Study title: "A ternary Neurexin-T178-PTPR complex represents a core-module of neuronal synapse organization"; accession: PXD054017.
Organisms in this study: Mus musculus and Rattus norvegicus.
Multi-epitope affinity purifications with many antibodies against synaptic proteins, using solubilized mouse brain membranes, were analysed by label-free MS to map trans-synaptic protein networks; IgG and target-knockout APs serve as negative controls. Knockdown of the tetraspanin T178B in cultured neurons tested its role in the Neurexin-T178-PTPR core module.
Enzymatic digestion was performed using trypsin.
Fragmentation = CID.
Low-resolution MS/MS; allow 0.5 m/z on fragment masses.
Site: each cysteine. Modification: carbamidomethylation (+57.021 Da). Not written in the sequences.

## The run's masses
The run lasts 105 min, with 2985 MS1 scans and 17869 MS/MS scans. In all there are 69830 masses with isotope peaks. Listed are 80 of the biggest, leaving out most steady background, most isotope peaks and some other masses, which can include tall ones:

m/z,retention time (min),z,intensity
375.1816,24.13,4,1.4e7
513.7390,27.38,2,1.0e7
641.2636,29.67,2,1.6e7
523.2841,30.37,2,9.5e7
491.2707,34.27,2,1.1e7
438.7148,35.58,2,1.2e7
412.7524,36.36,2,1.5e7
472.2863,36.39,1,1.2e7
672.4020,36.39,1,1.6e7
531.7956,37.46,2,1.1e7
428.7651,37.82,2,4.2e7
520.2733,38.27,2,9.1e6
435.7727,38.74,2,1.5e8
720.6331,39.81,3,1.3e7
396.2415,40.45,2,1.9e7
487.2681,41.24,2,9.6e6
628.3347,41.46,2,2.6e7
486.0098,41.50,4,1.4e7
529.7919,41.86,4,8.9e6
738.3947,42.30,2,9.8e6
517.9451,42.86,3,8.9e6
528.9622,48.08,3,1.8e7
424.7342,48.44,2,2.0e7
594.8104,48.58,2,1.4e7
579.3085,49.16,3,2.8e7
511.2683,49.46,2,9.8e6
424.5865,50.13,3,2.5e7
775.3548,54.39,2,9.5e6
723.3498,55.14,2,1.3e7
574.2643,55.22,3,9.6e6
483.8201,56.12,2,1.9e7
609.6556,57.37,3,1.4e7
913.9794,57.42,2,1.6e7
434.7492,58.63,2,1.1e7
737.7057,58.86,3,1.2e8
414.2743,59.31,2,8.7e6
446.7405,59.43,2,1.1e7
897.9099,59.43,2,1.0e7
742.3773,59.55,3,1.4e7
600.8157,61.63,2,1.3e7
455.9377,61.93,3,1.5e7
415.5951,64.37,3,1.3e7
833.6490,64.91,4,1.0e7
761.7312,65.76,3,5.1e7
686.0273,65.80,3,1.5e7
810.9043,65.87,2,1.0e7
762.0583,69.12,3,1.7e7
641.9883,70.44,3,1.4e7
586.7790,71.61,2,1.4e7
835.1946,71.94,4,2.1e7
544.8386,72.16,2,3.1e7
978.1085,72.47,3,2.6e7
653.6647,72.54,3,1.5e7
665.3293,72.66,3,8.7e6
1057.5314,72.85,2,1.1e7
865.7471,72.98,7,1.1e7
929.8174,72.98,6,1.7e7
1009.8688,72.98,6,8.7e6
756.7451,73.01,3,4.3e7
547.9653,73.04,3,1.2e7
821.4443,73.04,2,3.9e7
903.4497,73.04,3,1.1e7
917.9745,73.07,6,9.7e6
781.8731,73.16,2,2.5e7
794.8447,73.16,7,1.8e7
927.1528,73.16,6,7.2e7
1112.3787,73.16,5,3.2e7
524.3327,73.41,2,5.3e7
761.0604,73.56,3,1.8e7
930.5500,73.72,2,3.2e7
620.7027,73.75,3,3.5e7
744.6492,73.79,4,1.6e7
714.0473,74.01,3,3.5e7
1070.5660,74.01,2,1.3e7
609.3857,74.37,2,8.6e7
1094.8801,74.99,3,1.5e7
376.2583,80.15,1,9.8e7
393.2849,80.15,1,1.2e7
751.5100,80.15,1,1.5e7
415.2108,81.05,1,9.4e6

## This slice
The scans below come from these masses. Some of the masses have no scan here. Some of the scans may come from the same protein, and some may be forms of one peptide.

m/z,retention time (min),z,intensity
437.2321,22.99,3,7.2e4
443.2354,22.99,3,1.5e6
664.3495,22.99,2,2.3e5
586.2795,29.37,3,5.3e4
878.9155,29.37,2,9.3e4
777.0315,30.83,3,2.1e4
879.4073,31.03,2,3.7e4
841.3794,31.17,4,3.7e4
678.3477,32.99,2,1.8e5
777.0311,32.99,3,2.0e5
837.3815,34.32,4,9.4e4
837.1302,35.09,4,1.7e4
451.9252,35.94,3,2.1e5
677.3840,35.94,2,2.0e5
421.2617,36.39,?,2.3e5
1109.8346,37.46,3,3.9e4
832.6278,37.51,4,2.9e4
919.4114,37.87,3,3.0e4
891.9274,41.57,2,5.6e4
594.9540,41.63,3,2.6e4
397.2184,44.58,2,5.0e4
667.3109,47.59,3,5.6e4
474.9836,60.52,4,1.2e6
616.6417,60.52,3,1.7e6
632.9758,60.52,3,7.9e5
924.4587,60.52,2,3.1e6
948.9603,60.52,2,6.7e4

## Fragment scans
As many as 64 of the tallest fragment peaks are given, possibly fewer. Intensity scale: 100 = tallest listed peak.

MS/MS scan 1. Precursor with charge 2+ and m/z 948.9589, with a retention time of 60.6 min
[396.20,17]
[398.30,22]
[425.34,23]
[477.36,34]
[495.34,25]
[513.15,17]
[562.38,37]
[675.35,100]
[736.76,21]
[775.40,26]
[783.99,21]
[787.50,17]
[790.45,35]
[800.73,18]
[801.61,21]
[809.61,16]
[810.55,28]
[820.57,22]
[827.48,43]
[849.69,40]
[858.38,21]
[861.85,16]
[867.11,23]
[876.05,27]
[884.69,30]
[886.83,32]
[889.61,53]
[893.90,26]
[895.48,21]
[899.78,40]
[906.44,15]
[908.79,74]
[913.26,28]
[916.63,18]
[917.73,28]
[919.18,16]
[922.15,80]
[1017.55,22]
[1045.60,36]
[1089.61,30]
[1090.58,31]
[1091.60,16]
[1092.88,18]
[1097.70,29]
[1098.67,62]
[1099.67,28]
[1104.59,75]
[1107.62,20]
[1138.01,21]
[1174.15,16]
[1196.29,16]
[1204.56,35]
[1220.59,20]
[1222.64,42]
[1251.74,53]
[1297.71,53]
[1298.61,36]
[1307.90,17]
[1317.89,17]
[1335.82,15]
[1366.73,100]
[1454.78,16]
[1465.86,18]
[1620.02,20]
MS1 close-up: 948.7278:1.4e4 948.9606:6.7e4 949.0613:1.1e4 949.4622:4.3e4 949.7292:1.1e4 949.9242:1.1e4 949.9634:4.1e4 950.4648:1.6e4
Candidate: ENSTVDFSKVDLHFMK 0.99
Source protein: a variant or close relative of Sodium-driven chloride bicarbonate exchanger (Slc4a10, Q5DTL9)
Peak labels:
ion	m/z
y3	425.34
y4	562.38
y5	675.35
b7-H2O	775.40
y13²⁺	783.99
y6	790.45
b14²⁺	810.55
y14²⁺	827.48
y15²⁺	884.69
y7	889.61
y8	1017.55
b10-H2O	1089.61
b10-NH3	1090.58
b10-NH3 isotope	1091.60
y9	1104.59
b10	1107.62
b11	1222.64
y10	1251.74
b12	1335.82
y11	1366.73
b13-H2O	1454.78
y12	1465.86

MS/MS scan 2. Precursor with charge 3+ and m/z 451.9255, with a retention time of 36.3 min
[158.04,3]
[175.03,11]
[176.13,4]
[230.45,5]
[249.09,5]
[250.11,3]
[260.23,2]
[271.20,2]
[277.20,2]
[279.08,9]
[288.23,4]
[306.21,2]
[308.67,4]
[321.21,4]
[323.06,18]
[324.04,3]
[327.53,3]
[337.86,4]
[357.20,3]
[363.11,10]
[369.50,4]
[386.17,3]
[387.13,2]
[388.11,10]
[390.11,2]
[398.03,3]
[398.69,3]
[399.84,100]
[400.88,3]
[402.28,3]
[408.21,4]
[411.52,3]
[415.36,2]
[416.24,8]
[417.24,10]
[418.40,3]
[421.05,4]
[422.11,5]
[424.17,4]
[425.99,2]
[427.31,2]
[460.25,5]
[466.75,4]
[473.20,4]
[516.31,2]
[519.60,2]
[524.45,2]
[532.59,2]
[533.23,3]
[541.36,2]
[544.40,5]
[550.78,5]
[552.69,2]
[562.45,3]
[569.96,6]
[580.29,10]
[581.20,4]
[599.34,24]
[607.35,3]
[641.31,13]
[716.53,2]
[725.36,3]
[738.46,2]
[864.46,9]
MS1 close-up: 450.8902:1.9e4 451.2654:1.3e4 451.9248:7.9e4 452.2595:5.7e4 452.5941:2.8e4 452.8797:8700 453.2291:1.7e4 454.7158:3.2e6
Candidate: GVPPAPPPPAAVQR 0.99
Source protein: Potassium/sodium hyperpolarization-activated cyclic nucleotide-gated channel 1 (Hcn1, O88704)
Peak labels:
ion	m/z
y1-NH3	158.04
y1	175.03
a4	323.06
b5	422.11
y9²⁺	466.75
y4	473.20
y11²⁺	550.78
y12²⁺	599.34
y6	641.31
y7	738.46

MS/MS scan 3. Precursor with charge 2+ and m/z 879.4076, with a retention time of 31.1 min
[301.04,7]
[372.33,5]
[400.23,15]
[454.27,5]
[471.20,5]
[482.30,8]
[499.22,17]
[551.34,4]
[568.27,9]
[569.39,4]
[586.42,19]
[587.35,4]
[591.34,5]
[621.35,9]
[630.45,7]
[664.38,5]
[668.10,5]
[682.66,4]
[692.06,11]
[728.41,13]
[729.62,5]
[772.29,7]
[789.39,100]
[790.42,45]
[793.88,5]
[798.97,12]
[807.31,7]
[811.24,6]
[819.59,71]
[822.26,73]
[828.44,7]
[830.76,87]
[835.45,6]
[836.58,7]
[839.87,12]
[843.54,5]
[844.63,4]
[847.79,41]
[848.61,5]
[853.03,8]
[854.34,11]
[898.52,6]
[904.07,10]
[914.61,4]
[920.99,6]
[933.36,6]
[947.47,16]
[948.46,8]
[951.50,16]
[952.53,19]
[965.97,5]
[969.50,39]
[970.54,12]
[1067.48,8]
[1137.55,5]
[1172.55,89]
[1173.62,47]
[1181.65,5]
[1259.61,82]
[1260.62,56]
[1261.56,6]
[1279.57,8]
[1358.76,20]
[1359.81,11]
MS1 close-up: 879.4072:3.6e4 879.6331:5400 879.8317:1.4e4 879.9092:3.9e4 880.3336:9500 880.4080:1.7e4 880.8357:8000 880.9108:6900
Candidate: N(deam)GQVVSPQSAPACAENK 0.60 or NGQ(deam)VVSPQSAPACAENK 0.35
Positional isomers that this scan does not fully resolve.
Source protein: a variant or close relative of Sodium-driven chloride bicarbonate exchanger (Slc4a10, Q5DTL9)
Peak labels for the leading candidate:
ion	m/z
b3	301.04
b4	400.23
a5	471.20
b5-NH3	482.30
b5	499.22
b6-H2O	568.27
b6	586.42
b6 isotope	587.35
y5	621.35
y12²⁺	630.45
y7-NH3	772.29
y7	789.39
y7 isotope	790.42
y16²⁺	822.26
b9	898.52
y9	947.47
y9 isotope	948.46
b10-H2O	951.50
b10-NH3	952.53
b10	969.50
b10 isotope	970.54
b12	1137.55
y11	1172.55
y11 isotope	1173.62
y12	1259.61
y12 isotope	1260.62
b13-H2O	1279.57
y13	1358.76
y13 isotope	1359.81

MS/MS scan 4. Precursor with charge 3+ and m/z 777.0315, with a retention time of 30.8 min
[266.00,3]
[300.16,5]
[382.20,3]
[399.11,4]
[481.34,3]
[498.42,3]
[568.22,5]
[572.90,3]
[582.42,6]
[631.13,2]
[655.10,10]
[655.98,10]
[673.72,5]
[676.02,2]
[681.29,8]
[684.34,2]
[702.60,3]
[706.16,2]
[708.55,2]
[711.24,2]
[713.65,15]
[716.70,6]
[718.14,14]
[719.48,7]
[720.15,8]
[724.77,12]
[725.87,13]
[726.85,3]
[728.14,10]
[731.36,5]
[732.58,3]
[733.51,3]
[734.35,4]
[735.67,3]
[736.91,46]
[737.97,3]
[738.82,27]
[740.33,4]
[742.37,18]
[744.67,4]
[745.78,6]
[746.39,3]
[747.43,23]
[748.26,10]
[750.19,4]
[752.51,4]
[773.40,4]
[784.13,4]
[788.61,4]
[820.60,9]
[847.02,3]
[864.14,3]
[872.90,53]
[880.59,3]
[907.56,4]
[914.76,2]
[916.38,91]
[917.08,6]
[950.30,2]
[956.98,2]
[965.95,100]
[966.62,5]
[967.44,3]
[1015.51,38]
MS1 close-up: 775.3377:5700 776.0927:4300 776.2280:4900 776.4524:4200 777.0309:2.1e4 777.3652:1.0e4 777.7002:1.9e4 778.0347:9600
Candidate: NGQVVSPQSAPACAENKN(deam)DVSR 0.50 or NGQVVSPQSAPACAEN(deam)KNDVSR 0.35 or none of these 0.15
Positional isomers that this scan does not fully resolve.
Source protein: a variant or close relative of Sodium-driven chloride bicarbonate exchanger (Slc4a10, Q5DTL9)
Peak labels for the leading candidate:
ion	m/z
b3	300.16
b4-NH3	382.20
b4	399.11
y12²⁺	681.29
y6	719.48
y16²⁺	872.90
y17²⁺	916.38
y18²⁺	965.95
y19²⁺	1015.51

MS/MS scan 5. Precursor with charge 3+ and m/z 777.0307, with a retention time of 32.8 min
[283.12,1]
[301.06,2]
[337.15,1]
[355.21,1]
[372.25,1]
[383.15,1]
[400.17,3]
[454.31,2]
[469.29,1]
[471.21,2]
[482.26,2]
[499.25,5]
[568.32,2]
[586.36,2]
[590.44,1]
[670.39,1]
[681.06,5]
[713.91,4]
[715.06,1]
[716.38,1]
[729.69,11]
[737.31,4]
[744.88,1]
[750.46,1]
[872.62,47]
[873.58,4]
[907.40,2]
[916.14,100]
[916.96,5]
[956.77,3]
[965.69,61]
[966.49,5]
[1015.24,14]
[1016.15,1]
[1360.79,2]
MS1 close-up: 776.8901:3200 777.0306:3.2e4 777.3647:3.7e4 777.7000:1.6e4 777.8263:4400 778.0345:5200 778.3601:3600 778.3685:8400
Candidate: N(deam)GQVVSPQSAPACAENKNDVSR 0.70 or NGQ(deam)VVSPQSAPACAENKNDVSR 0.15
Positional isomers that this scan does not fully resolve.
Source protein: a variant or close relative of Sodium-driven chloride bicarbonate exchanger (Slc4a10, Q5DTL9)
Peak labels for the leading candidate:
ion	m/z
b3	301.06
b4	400.17
b5	499.25
b6-H2O	568.32
b6	586.36
y12²⁺	681.06
y16²⁺	872.62
y17²⁺	916.14
y18²⁺	965.69
y19²⁺	1015.24

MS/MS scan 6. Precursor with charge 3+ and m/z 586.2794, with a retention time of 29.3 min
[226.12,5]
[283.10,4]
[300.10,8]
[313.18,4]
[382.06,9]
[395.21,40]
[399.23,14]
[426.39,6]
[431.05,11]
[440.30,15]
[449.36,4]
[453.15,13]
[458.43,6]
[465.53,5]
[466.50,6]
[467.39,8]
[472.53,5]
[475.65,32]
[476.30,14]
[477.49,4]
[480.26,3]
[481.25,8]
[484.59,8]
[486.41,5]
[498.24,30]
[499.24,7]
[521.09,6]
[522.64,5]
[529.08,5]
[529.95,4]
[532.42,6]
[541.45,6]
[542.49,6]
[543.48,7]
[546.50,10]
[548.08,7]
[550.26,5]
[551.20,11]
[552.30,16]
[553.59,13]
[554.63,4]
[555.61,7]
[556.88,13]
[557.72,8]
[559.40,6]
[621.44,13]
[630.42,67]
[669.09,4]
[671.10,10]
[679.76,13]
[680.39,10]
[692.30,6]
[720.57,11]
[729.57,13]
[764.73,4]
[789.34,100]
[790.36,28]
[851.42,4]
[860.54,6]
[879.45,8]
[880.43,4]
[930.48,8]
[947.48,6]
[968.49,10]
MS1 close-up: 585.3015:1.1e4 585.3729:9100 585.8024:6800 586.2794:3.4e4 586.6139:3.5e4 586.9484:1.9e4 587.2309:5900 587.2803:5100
Candidate: NGQVVSPQSAPACAENK 0.98
Source protein: a variant or close relative of Sodium-driven chloride bicarbonate exchanger (Slc4a10, Q5DTL9)
Peak labels:
ion	m/z
b3-NH3	283.10
b3	300.10
y7²⁺	395.21
b4	399.23
y8²⁺	431.05
b9-H2O²⁺	440.30
b9²⁺	449.36
b10-H2O²⁺	475.65
b5-H2O	480.26
b5-NH3	481.25
b5	498.24
b5 isotope	499.24
y12-H2O²⁺ or y5	621.44
y12²⁺	630.42
y13²⁺	679.76
y6	692.30
y14-H2O²⁺	720.57
y14²⁺	729.57
y7	789.34
y7 isotope	790.36
y8	860.54
b9-H2O	879.45
y9	947.48
b10	968.49

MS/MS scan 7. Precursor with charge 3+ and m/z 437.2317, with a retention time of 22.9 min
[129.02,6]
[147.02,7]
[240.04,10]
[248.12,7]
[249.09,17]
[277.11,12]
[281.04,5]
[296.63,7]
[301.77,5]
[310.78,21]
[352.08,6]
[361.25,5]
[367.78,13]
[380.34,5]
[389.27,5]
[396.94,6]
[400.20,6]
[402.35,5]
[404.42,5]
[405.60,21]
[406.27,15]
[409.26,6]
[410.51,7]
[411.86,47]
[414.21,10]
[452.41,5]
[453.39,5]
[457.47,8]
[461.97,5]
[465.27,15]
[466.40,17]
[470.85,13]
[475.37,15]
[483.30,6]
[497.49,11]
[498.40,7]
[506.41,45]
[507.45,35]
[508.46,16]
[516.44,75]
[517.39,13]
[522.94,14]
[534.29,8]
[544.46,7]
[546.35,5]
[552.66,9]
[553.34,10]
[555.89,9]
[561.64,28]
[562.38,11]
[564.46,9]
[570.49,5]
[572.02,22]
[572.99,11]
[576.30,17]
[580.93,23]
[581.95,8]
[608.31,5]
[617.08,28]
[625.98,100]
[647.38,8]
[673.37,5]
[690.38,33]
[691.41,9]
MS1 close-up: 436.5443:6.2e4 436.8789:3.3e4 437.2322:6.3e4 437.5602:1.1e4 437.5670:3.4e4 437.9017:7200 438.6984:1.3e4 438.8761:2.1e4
Candidate: ST(-h2o)QALHNTNLTK 0.50 or S(-h2o)TQALHNTNLTK 0.40
Positional isomers that this scan does not fully resolve.
Source protein: Potassium/sodium hyperpolarization-activated cyclic nucleotide-gated channel 1 (Hcn1, O88704)
Peak labels for the leading candidate:
ion	m/z
y1	147.02
y2	248.12
b6²⁺	310.78
y3	361.25
b7²⁺	367.78
y7²⁺	414.21
b5-H2O	465.27
y8²⁺	470.85
y4 or b9²⁺	475.37
b5	483.30
y9²⁺	506.41
b10-H2O²⁺	522.94
y10²⁺	570.49
y5	576.30
y6	690.38
y6 isotope	691.41

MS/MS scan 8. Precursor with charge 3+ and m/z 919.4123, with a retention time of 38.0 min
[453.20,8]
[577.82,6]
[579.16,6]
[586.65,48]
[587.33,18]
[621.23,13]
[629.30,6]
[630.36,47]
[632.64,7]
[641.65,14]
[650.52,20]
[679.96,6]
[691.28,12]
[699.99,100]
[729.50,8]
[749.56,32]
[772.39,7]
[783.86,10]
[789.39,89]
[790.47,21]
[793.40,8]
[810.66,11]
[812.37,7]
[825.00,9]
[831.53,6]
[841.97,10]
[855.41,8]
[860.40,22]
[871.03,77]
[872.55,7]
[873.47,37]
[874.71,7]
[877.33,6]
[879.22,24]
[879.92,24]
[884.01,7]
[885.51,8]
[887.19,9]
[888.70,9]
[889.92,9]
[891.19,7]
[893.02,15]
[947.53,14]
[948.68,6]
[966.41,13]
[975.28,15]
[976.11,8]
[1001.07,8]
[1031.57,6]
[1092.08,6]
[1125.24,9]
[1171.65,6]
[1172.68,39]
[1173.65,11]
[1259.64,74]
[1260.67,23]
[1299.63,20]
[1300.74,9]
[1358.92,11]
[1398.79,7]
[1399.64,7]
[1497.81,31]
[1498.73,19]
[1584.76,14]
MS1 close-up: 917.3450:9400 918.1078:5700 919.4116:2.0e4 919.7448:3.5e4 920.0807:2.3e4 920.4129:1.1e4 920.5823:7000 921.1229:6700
Relative to scan 6, this peptide measures about 999.40 Da heavier. The peaks in common include that scan's y7, y8, y9, y12²⁺, y13²⁺ and y14²⁺. Moved by the same mass: that scan's b3 to 1299.63 (b12 here), b4 to 1398.79 (b13 here), b5 to 1497.81 (b14 here).
Candidate: (pyro)-QSEPNSMDKNGQVVSPQSAPACAENK 0.90
Source protein: a variant or close relative of Sodium-driven chloride bicarbonate exchanger (Slc4a10, Q5DTL9)
Peak labels:
ion	m/z
b11²⁺ or y11²⁺	586.65
y5	621.23
y18³⁺	629.30
y12²⁺	630.36
b12²⁺	650.52
y13²⁺	679.96
b13²⁺	699.99
y14²⁺	729.50
b14²⁺	749.56
y7	789.39
y7 isotope	790.47
y23³⁺	810.66
b8-NH3	855.41
y8	860.40
b8	872.55
y17²⁺	879.22
y9	947.53
y9 isotope	948.68
b11	1171.65
y11	1172.68
y11 isotope	1173.65
y12	1259.64
y12 isotope	1260.67
b12	1299.63
b12 isotope	1300.74
b13	1398.79
b13 isotope	1399.64
b14	1497.81
b14 isotope	1498.73
b15	1584.76

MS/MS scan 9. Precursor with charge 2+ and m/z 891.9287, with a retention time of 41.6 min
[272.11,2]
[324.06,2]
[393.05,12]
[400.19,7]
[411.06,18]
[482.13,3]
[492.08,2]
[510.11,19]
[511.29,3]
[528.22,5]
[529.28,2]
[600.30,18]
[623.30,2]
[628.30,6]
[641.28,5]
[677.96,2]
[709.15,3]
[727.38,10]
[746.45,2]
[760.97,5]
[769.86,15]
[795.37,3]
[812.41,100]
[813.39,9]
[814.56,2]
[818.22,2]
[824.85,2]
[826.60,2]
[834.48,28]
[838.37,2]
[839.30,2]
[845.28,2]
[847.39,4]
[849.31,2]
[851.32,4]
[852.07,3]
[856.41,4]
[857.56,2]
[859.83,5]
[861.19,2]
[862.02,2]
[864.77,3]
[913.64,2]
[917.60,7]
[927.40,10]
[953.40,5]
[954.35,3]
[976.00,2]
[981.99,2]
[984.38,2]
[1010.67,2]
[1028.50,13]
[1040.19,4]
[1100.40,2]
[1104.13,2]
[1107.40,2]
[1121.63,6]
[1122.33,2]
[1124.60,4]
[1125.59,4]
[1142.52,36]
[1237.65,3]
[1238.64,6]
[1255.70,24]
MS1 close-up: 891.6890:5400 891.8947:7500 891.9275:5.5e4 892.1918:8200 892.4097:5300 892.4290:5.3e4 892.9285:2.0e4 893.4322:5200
Candidate: (fo)-ESPSVLNTDPDAEKPR 0.85 or none of these 0.15
Source protein: Potassium/sodium hyperpolarization-activated cyclic nucleotide-gated channel 1 (Hcn1, O88704)
Peak labels:
ion	m/z
y2	272.11
b3-H2O	324.06
y3	400.19
b4-H2O	411.06
b5-H2O	510.11
b5	528.22
y5	600.30
b6-H2O	623.30
y11²⁺	628.30
b6	641.28
y12²⁺	677.96
a7	727.38
y14²⁺	769.86
y7-NH3	795.37
y7	812.41
y7 isotope	813.39
b8-H2O	838.37
b8-NH3	839.30
b8	856.41
b8 isotope	857.56
y8	927.40
b9-H2O	953.40
y9	1028.50
y10-H2O	1124.60
y10-NH3	1125.59
y10	1142.52
y11-NH3	1238.64
y11	1255.70

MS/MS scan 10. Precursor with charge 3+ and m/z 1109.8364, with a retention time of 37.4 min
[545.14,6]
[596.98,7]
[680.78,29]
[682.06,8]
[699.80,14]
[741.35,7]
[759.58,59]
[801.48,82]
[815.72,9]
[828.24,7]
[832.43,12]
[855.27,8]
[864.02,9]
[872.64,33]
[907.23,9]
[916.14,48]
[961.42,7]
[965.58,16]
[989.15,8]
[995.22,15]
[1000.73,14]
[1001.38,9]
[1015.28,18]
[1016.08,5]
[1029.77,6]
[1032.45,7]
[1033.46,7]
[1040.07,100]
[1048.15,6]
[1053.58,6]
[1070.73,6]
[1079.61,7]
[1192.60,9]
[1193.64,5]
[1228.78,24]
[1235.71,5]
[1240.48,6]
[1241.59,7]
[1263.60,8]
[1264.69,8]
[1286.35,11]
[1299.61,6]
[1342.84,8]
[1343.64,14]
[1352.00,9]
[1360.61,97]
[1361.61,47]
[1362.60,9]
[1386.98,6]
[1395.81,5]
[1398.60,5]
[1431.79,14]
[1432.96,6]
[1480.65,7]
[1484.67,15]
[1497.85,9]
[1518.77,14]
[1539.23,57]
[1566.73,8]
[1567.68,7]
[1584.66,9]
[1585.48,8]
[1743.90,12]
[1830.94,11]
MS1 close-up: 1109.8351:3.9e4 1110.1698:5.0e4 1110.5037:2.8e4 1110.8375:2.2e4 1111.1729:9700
Against scan 8, this peptide measures about 571.27 Da heavier. Recurring here: that scan's b12, b13, b13²⁺, b14 and b15. Moved by the same mass: that scan's y5 to 1192.60 (y10 here), y7 to 1360.61 (y12 here), y8 to 1431.79 (y13 here), y9 to 1518.77 (y14 here), y11 to 1743.90 (y16 here).
Candidate: (pyro)-QSEPNSMDKNGQVVSPQSAPACAENKNDVSR 0.99
Source protein: a variant or close relative of Sodium-driven chloride bicarbonate exchanger (Slc4a10, Q5DTL9)
Peak labels:
ion	m/z
y10²⁺	596.98
y12²⁺	680.78
b13²⁺	699.80
y7	832.43
b8-NH3	855.27
y16²⁺	872.64
y17-H2O²⁺	907.23
y17²⁺	916.14
y8	961.42
y18²⁺	965.58
y28-H2O³⁺ or y28-NH3³⁺	995.22
y19²⁺	1015.28
y9	1032.45
y10	1192.60
y10 isotope	1193.64
y23²⁺	1228.78
y11	1263.60
y24²⁺	1286.35
b12	1299.61
y12-NH3	1343.64
y25²⁺	1352.00
y12	1360.61
y12 isotope	1361.61
b13	1398.60
y13	1431.79
y13 isotope	1432.96
b14-NH3	1480.65
b14	1497.85
y14	1518.77
b15-H2O	1566.73
b15-H2O isotope	1567.68
b15	1584.66
b15 isotope	1585.48
y16	1743.90
y17	1830.94

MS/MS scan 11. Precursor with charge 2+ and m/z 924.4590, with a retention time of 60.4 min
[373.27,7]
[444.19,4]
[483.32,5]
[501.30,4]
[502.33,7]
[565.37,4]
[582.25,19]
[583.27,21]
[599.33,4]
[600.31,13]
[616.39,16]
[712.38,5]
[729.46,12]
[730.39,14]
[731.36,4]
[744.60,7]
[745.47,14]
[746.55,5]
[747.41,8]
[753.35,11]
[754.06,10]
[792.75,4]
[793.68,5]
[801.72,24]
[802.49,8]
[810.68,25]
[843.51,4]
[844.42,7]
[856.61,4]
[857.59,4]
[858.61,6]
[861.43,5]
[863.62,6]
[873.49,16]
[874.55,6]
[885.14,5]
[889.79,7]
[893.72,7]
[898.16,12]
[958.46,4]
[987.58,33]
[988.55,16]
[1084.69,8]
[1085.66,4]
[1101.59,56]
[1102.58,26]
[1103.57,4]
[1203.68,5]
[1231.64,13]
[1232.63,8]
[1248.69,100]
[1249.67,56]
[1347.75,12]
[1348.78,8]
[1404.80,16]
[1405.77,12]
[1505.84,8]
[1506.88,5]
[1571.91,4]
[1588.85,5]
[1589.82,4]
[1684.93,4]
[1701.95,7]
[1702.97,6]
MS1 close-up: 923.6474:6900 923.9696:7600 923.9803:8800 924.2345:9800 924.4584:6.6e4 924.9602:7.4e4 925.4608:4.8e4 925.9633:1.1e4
Candidate: DLNTGVFNNQENEILK 0.99
Source protein: Potassium/sodium hyperpolarization-activated cyclic nucleotide-gated channel 1 (Hcn1, O88704)
Peak labels:
ion	m/z
y3	373.27
b4	444.19
b5-H2O	483.32
b5	501.30
y4	502.33
b6-H2O	582.25
b6-NH3	583.27
y5-NH3	599.33
b6	600.31
y5	616.39
b7-H2O	729.46
b7-NH3	730.39
b7-NH3 isotope	731.36
y6	745.47
y6 isotope	746.55
b7	747.41
y13²⁺	753.35
y14-H2O²⁺	801.72
y14²⁺	810.68
b8-H2O	843.51
b8-NH3	844.42
y7-NH3	856.61
b8	861.43
y7	873.49
y7 isotope	874.55
b9-NH3	958.46
y8	987.58
y8 isotope	988.55
y9	1101.59
y9 isotope	1102.58
b10	1103.57
y10-NH3	1231.64
b11	1232.63
y10	1248.69
y10 isotope	1249.67
y11	1347.75
y11 isotope	1348.78
y12	1404.80
y12 isotope	1405.77
y13	1505.84
y13 isotope	1506.88
b14	1588.85
b14 isotope	1589.82
b15-NH3	1684.93
b15	1701.95
b15 isotope	1702.97

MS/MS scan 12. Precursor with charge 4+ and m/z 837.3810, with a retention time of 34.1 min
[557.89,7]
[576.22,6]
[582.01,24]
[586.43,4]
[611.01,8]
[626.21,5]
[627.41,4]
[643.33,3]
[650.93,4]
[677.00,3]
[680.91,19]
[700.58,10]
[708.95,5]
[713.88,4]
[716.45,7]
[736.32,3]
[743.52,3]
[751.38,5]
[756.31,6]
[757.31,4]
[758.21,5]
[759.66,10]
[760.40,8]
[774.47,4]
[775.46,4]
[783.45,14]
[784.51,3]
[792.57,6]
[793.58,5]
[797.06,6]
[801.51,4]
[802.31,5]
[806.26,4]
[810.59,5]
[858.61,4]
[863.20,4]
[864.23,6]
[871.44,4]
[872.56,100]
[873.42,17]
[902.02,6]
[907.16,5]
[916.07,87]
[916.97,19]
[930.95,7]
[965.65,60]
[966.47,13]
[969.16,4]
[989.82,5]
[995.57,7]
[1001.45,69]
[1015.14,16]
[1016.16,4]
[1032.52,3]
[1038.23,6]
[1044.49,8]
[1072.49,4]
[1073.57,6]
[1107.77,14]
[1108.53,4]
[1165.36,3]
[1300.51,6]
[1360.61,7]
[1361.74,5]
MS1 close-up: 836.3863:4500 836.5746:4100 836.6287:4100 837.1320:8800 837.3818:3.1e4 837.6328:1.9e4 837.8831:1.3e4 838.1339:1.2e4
Candidate: QSEPNSMDKN(deam)GQVVSPQSAPACAENKNDVSR via the M+1 peak 0.85 or none of these 0.15
Source protein: a variant or close relative of Sodium-driven chloride bicarbonate exchanger (Slc4a10, Q5DTL9)
Peak labels:
ion	m/z
y16³⁺	582.01
b6-NH3	626.21
b6	643.33
y12²⁺	680.91
b7-H2O	756.31
y14²⁺	759.66
y16²⁺	872.56
y17²⁺	916.07
y18²⁺	965.65
y28³⁺	1001.45
y19²⁺	1015.14
y9	1032.52
y29³⁺	1044.49
y21²⁺	1107.77
b12-NH3	1300.51
y12	1360.61
y12 isotope	1361.74

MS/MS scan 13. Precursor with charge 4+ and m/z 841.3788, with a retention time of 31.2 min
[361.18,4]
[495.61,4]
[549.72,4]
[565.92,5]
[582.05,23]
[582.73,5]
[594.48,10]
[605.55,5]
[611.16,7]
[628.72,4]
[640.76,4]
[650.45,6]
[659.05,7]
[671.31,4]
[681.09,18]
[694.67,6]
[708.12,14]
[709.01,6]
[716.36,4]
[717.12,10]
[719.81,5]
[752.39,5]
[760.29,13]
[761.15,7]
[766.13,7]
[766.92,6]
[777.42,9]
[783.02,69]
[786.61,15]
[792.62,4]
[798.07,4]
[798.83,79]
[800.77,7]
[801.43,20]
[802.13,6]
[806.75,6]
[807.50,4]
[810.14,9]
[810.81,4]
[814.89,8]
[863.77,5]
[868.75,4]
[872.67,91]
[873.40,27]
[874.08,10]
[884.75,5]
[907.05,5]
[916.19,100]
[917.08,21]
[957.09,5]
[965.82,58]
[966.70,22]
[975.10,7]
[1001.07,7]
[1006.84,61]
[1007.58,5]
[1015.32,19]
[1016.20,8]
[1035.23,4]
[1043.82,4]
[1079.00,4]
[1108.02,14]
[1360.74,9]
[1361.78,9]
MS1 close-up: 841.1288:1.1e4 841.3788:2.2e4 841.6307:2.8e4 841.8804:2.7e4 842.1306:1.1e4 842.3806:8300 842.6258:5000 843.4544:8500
Candidate: QSEPNSM(ox)DKNGQVVSPQSAPACAENKN(deam)DVSR via the M+1 peak 0.45 or QSEPNSM(ox)DKNGQVVSPQSAPACAEN(deam)KNDVSR via the M+1 peak 0.25 or QSEPNSM(ox)DKN(deam)GQVVSPQSAPACAENKNDVSR via the M+1 peak 0.15 or none of these 0.15
Source protein: a variant or close relative of Sodium-driven chloride bicarbonate exchanger (Slc4a10, Q5DTL9), if the peptide is right
Peak labels for the leading candidate:
ion	m/z
y3	361.18
b13²⁺	716.36
y13²⁺	717.12
y14²⁺	760.29
y22³⁺	777.42
y16²⁺	872.67
y17²⁺	916.19
y18²⁺ or b18²⁺	965.82
y28³⁺	1006.84
b9-H2O or y19²⁺	1015.32
y21²⁺	1108.02

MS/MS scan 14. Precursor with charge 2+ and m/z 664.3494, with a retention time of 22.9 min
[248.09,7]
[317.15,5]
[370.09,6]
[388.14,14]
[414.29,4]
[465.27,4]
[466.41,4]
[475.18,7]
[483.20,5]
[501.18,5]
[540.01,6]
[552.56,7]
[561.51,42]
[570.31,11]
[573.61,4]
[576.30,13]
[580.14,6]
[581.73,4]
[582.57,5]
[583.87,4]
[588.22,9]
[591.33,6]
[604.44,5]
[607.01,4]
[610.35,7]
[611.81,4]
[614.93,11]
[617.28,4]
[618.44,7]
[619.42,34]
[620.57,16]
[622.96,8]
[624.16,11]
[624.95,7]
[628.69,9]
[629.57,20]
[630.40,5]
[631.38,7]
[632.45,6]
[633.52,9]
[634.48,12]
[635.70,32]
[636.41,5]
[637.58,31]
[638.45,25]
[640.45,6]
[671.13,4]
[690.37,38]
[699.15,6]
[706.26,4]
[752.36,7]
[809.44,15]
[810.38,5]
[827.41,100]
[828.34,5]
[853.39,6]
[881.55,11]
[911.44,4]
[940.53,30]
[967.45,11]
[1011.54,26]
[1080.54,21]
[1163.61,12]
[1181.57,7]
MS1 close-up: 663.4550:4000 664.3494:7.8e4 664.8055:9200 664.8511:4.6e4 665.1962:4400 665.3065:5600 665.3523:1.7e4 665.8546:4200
Candidate: STQALHNTNLTK 0.99
Source protein: Potassium/sodium hyperpolarization-activated cyclic nucleotide-gated channel 1 (Hcn1, O88704)
Peak labels:
ion	m/z
y2	248.09
b3	317.15
b4-H2O	370.09
b4	388.14
y7²⁺	414.29
b5-H2O	483.20
b5	501.18
y10-H2O²⁺	561.51
y10²⁺	570.31
y5	576.30
a6	610.35
y6	690.37
b7	752.36
y7-H2O	809.44
y7	827.41
y7 isotope	828.34
b8	853.39
y8	940.53
b9	967.45
y9	1011.54
b10	1080.54
b11-H2O	1163.61
b11	1181.57

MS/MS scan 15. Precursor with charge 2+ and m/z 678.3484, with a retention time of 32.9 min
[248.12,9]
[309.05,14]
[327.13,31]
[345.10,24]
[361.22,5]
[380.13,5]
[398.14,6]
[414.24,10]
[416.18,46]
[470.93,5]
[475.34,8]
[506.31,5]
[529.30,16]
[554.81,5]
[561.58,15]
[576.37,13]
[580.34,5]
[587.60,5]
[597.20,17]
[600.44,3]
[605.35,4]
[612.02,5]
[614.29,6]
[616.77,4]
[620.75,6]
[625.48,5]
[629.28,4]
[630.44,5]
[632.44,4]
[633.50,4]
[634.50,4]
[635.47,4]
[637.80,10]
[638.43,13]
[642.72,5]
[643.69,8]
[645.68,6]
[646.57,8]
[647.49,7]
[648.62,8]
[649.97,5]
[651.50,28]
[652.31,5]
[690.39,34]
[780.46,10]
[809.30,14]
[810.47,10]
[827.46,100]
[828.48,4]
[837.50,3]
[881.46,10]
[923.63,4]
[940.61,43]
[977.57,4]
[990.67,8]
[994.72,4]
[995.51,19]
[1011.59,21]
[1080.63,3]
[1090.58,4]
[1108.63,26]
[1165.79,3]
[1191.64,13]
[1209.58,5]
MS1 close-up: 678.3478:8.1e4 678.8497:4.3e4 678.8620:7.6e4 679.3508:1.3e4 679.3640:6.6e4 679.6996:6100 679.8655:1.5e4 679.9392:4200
Compared with scan 14, this peptide measures about 28.00 Da heavier. Shared peaks include that scan's y2, y5, y6, y7, y7²⁺, y8 and y9. Moved by the same mass: that scan's b3 to 345.10, b4 to 416.18, b5 to 529.30, b7 to 780.46, b8 to 881.46.
Candidate: (fo)-STQALHNTNLTK 0.90
Source protein: Potassium/sodium hyperpolarization-activated cyclic nucleotide-gated channel 1 (Hcn1, O88704)
Peak labels:
ion	m/z
y2	248.12
b3-H2O	327.13
b3	345.10
y3	361.22
b4-H2O	398.14
y7²⁺	414.24
b4	416.18
y8²⁺	470.93
y4	475.34
y9²⁺	506.31
b5	529.30
y10-H2O²⁺	561.58
y5	576.37
y6	690.39
b7	780.46
y7	827.46
y7 isotope	828.48
b8	881.46
y8	940.61
b9-H2O	977.57
b9	995.51
y9	1011.59
a10	1080.63
b10-H2O	1090.58
b10	1108.63
b11-H2O	1191.64
b11	1209.58

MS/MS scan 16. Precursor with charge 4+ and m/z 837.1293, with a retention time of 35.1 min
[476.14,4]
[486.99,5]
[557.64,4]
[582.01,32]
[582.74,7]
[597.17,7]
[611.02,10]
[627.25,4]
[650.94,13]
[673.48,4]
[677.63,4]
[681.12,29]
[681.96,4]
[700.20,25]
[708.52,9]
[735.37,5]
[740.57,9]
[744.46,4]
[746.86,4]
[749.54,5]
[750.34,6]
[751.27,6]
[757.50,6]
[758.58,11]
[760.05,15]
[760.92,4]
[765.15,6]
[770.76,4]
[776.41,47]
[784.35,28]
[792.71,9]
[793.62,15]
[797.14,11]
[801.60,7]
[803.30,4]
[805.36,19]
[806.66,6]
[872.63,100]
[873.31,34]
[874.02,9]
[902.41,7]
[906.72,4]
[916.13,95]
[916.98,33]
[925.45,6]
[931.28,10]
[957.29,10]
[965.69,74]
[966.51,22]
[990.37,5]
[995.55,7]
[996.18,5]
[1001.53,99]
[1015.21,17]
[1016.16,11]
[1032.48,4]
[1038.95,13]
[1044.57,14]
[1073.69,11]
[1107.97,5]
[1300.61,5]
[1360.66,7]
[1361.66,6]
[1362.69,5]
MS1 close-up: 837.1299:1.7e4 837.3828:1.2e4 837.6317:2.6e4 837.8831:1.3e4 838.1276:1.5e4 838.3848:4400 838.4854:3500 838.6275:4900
Candidate: QSEPN(deam)SMDKNGQVVSPQSAPACAENKNDVSR 0.40 or QSEPNSMDKN(deam)GQVVSPQSAPACAENKNDVSR 0.15 or Q(deam)SEPNSMDKNGQVVSPQSAPACAENKNDVSR 0.10 or none of these 0.35
Positional isomers that this scan does not fully resolve.
Source protein: a variant or close relative of Sodium-driven chloride bicarbonate exchanger (Slc4a10, Q5DTL9), if the peptide is right
Peak labels for the leading candidate:
ion	m/z
y4	476.14
y16³⁺	582.01
y17³⁺	611.02
b6-NH3	627.25
y12²⁺	681.12
b14²⁺	758.58
y14²⁺	760.05
y16²⁺	872.63
b8-NH3	873.31
y17²⁺	916.13
y18²⁺	965.69
y28³⁺	1001.53
y19²⁺	1015.21
y9	1032.48
y29³⁺	1044.57
y12	1360.66
y12 isotope	1361.66

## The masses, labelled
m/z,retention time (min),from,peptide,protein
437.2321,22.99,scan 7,ST(-h2o)QALHNTNLTK (site uncertain),Hcn1
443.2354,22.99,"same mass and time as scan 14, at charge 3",STQALHNTNLTK,Hcn1
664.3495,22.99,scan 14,STQALHNTNLTK,Hcn1
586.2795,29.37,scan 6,NGQVVSPQSAPACAENK,a variant or close relative of Slc4a10
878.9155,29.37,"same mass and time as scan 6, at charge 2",NGQVVSPQSAPACAENK,a variant or close relative of Slc4a10
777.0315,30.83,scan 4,NGQVVSPQSAPACAENKN(deam)DVSR (site uncertain),a variant or close relative of Slc4a10
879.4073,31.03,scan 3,N(deam)GQVVSPQSAPACAENK (site uncertain),a variant or close relative of Slc4a10
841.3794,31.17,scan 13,QSEPNSM(ox)DKNGQVVSPQSAPACAENKN(deam)DVSR via the M+1 peak (only a guess),"a variant or close relative of Slc4a10, if the peptide is right"
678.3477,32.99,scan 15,(fo)-STQALHNTNLTK,Hcn1
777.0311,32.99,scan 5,N(deam)GQVVSPQSAPACAENKNDVSR (site uncertain),a variant or close relative of Slc4a10
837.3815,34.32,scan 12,QSEPNSMDKN(deam)GQVVSPQSAPACAENKNDVSR via the M+1 peak,a variant or close relative of Slc4a10
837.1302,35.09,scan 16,QSEPN(deam)SMDKNGQVVSPQSAPACAENKNDVSR (only a guess),"a variant or close relative of Slc4a10, if the peptide is right"
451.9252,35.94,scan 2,GVPPAPPPPAAVQR,Hcn1
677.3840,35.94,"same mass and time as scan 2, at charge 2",GVPPAPPPPAAVQR,Hcn1
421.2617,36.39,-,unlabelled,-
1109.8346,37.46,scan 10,(pyro)-QSEPNSMDKNGQVVSPQSAPACAENKNDVSR,a variant or close relative of Slc4a10
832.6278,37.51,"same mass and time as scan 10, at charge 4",(pyro)-QSEPNSMDKNGQVVSPQSAPACAENKNDVSR,a variant or close relative of Slc4a10
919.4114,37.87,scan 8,(pyro)-QSEPNSMDKNGQVVSPQSAPACAENK,a variant or close relative of Slc4a10
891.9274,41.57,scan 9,(fo)-ESPSVLNTDPDAEKPR,Hcn1
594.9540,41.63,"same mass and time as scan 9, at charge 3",(fo)-ESPSVLNTDPDAEKPR,Hcn1
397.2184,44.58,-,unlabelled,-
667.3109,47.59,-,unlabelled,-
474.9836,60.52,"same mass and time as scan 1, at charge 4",ENSTVDFSKVDLHFMK,a variant or close relative of Slc4a10
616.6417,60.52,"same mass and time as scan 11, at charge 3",DLNTGVFNNQENEILK,Hcn1
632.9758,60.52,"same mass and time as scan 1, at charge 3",ENSTVDFSKVDLHFMK,a variant or close relative of Slc4a10
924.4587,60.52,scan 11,DLNTGVFNNQENEILK,Hcn1
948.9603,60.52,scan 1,ENSTVDFSKVDLHFMK,a variant or close relative of Slc4a10

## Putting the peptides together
- Scans 1, 3, 4, 5, 6, 8, 10 and 12: 5 peptides of Sodium-driven chloride bicarbonate exchanger (Slc4a10, Q5DTL9) or of its close relatives. Scans 13 and 16 may belong here too.
- Scans 2, 7, 9, 11, 14 and 15: 4 peptides of Potassium/sodium hyperpolarization-activated cyclic nucleotide-gated channel 1 (Hcn1, O88704). These scans cover residues 597-612, 791-802 and 876-905 of its 910 residues.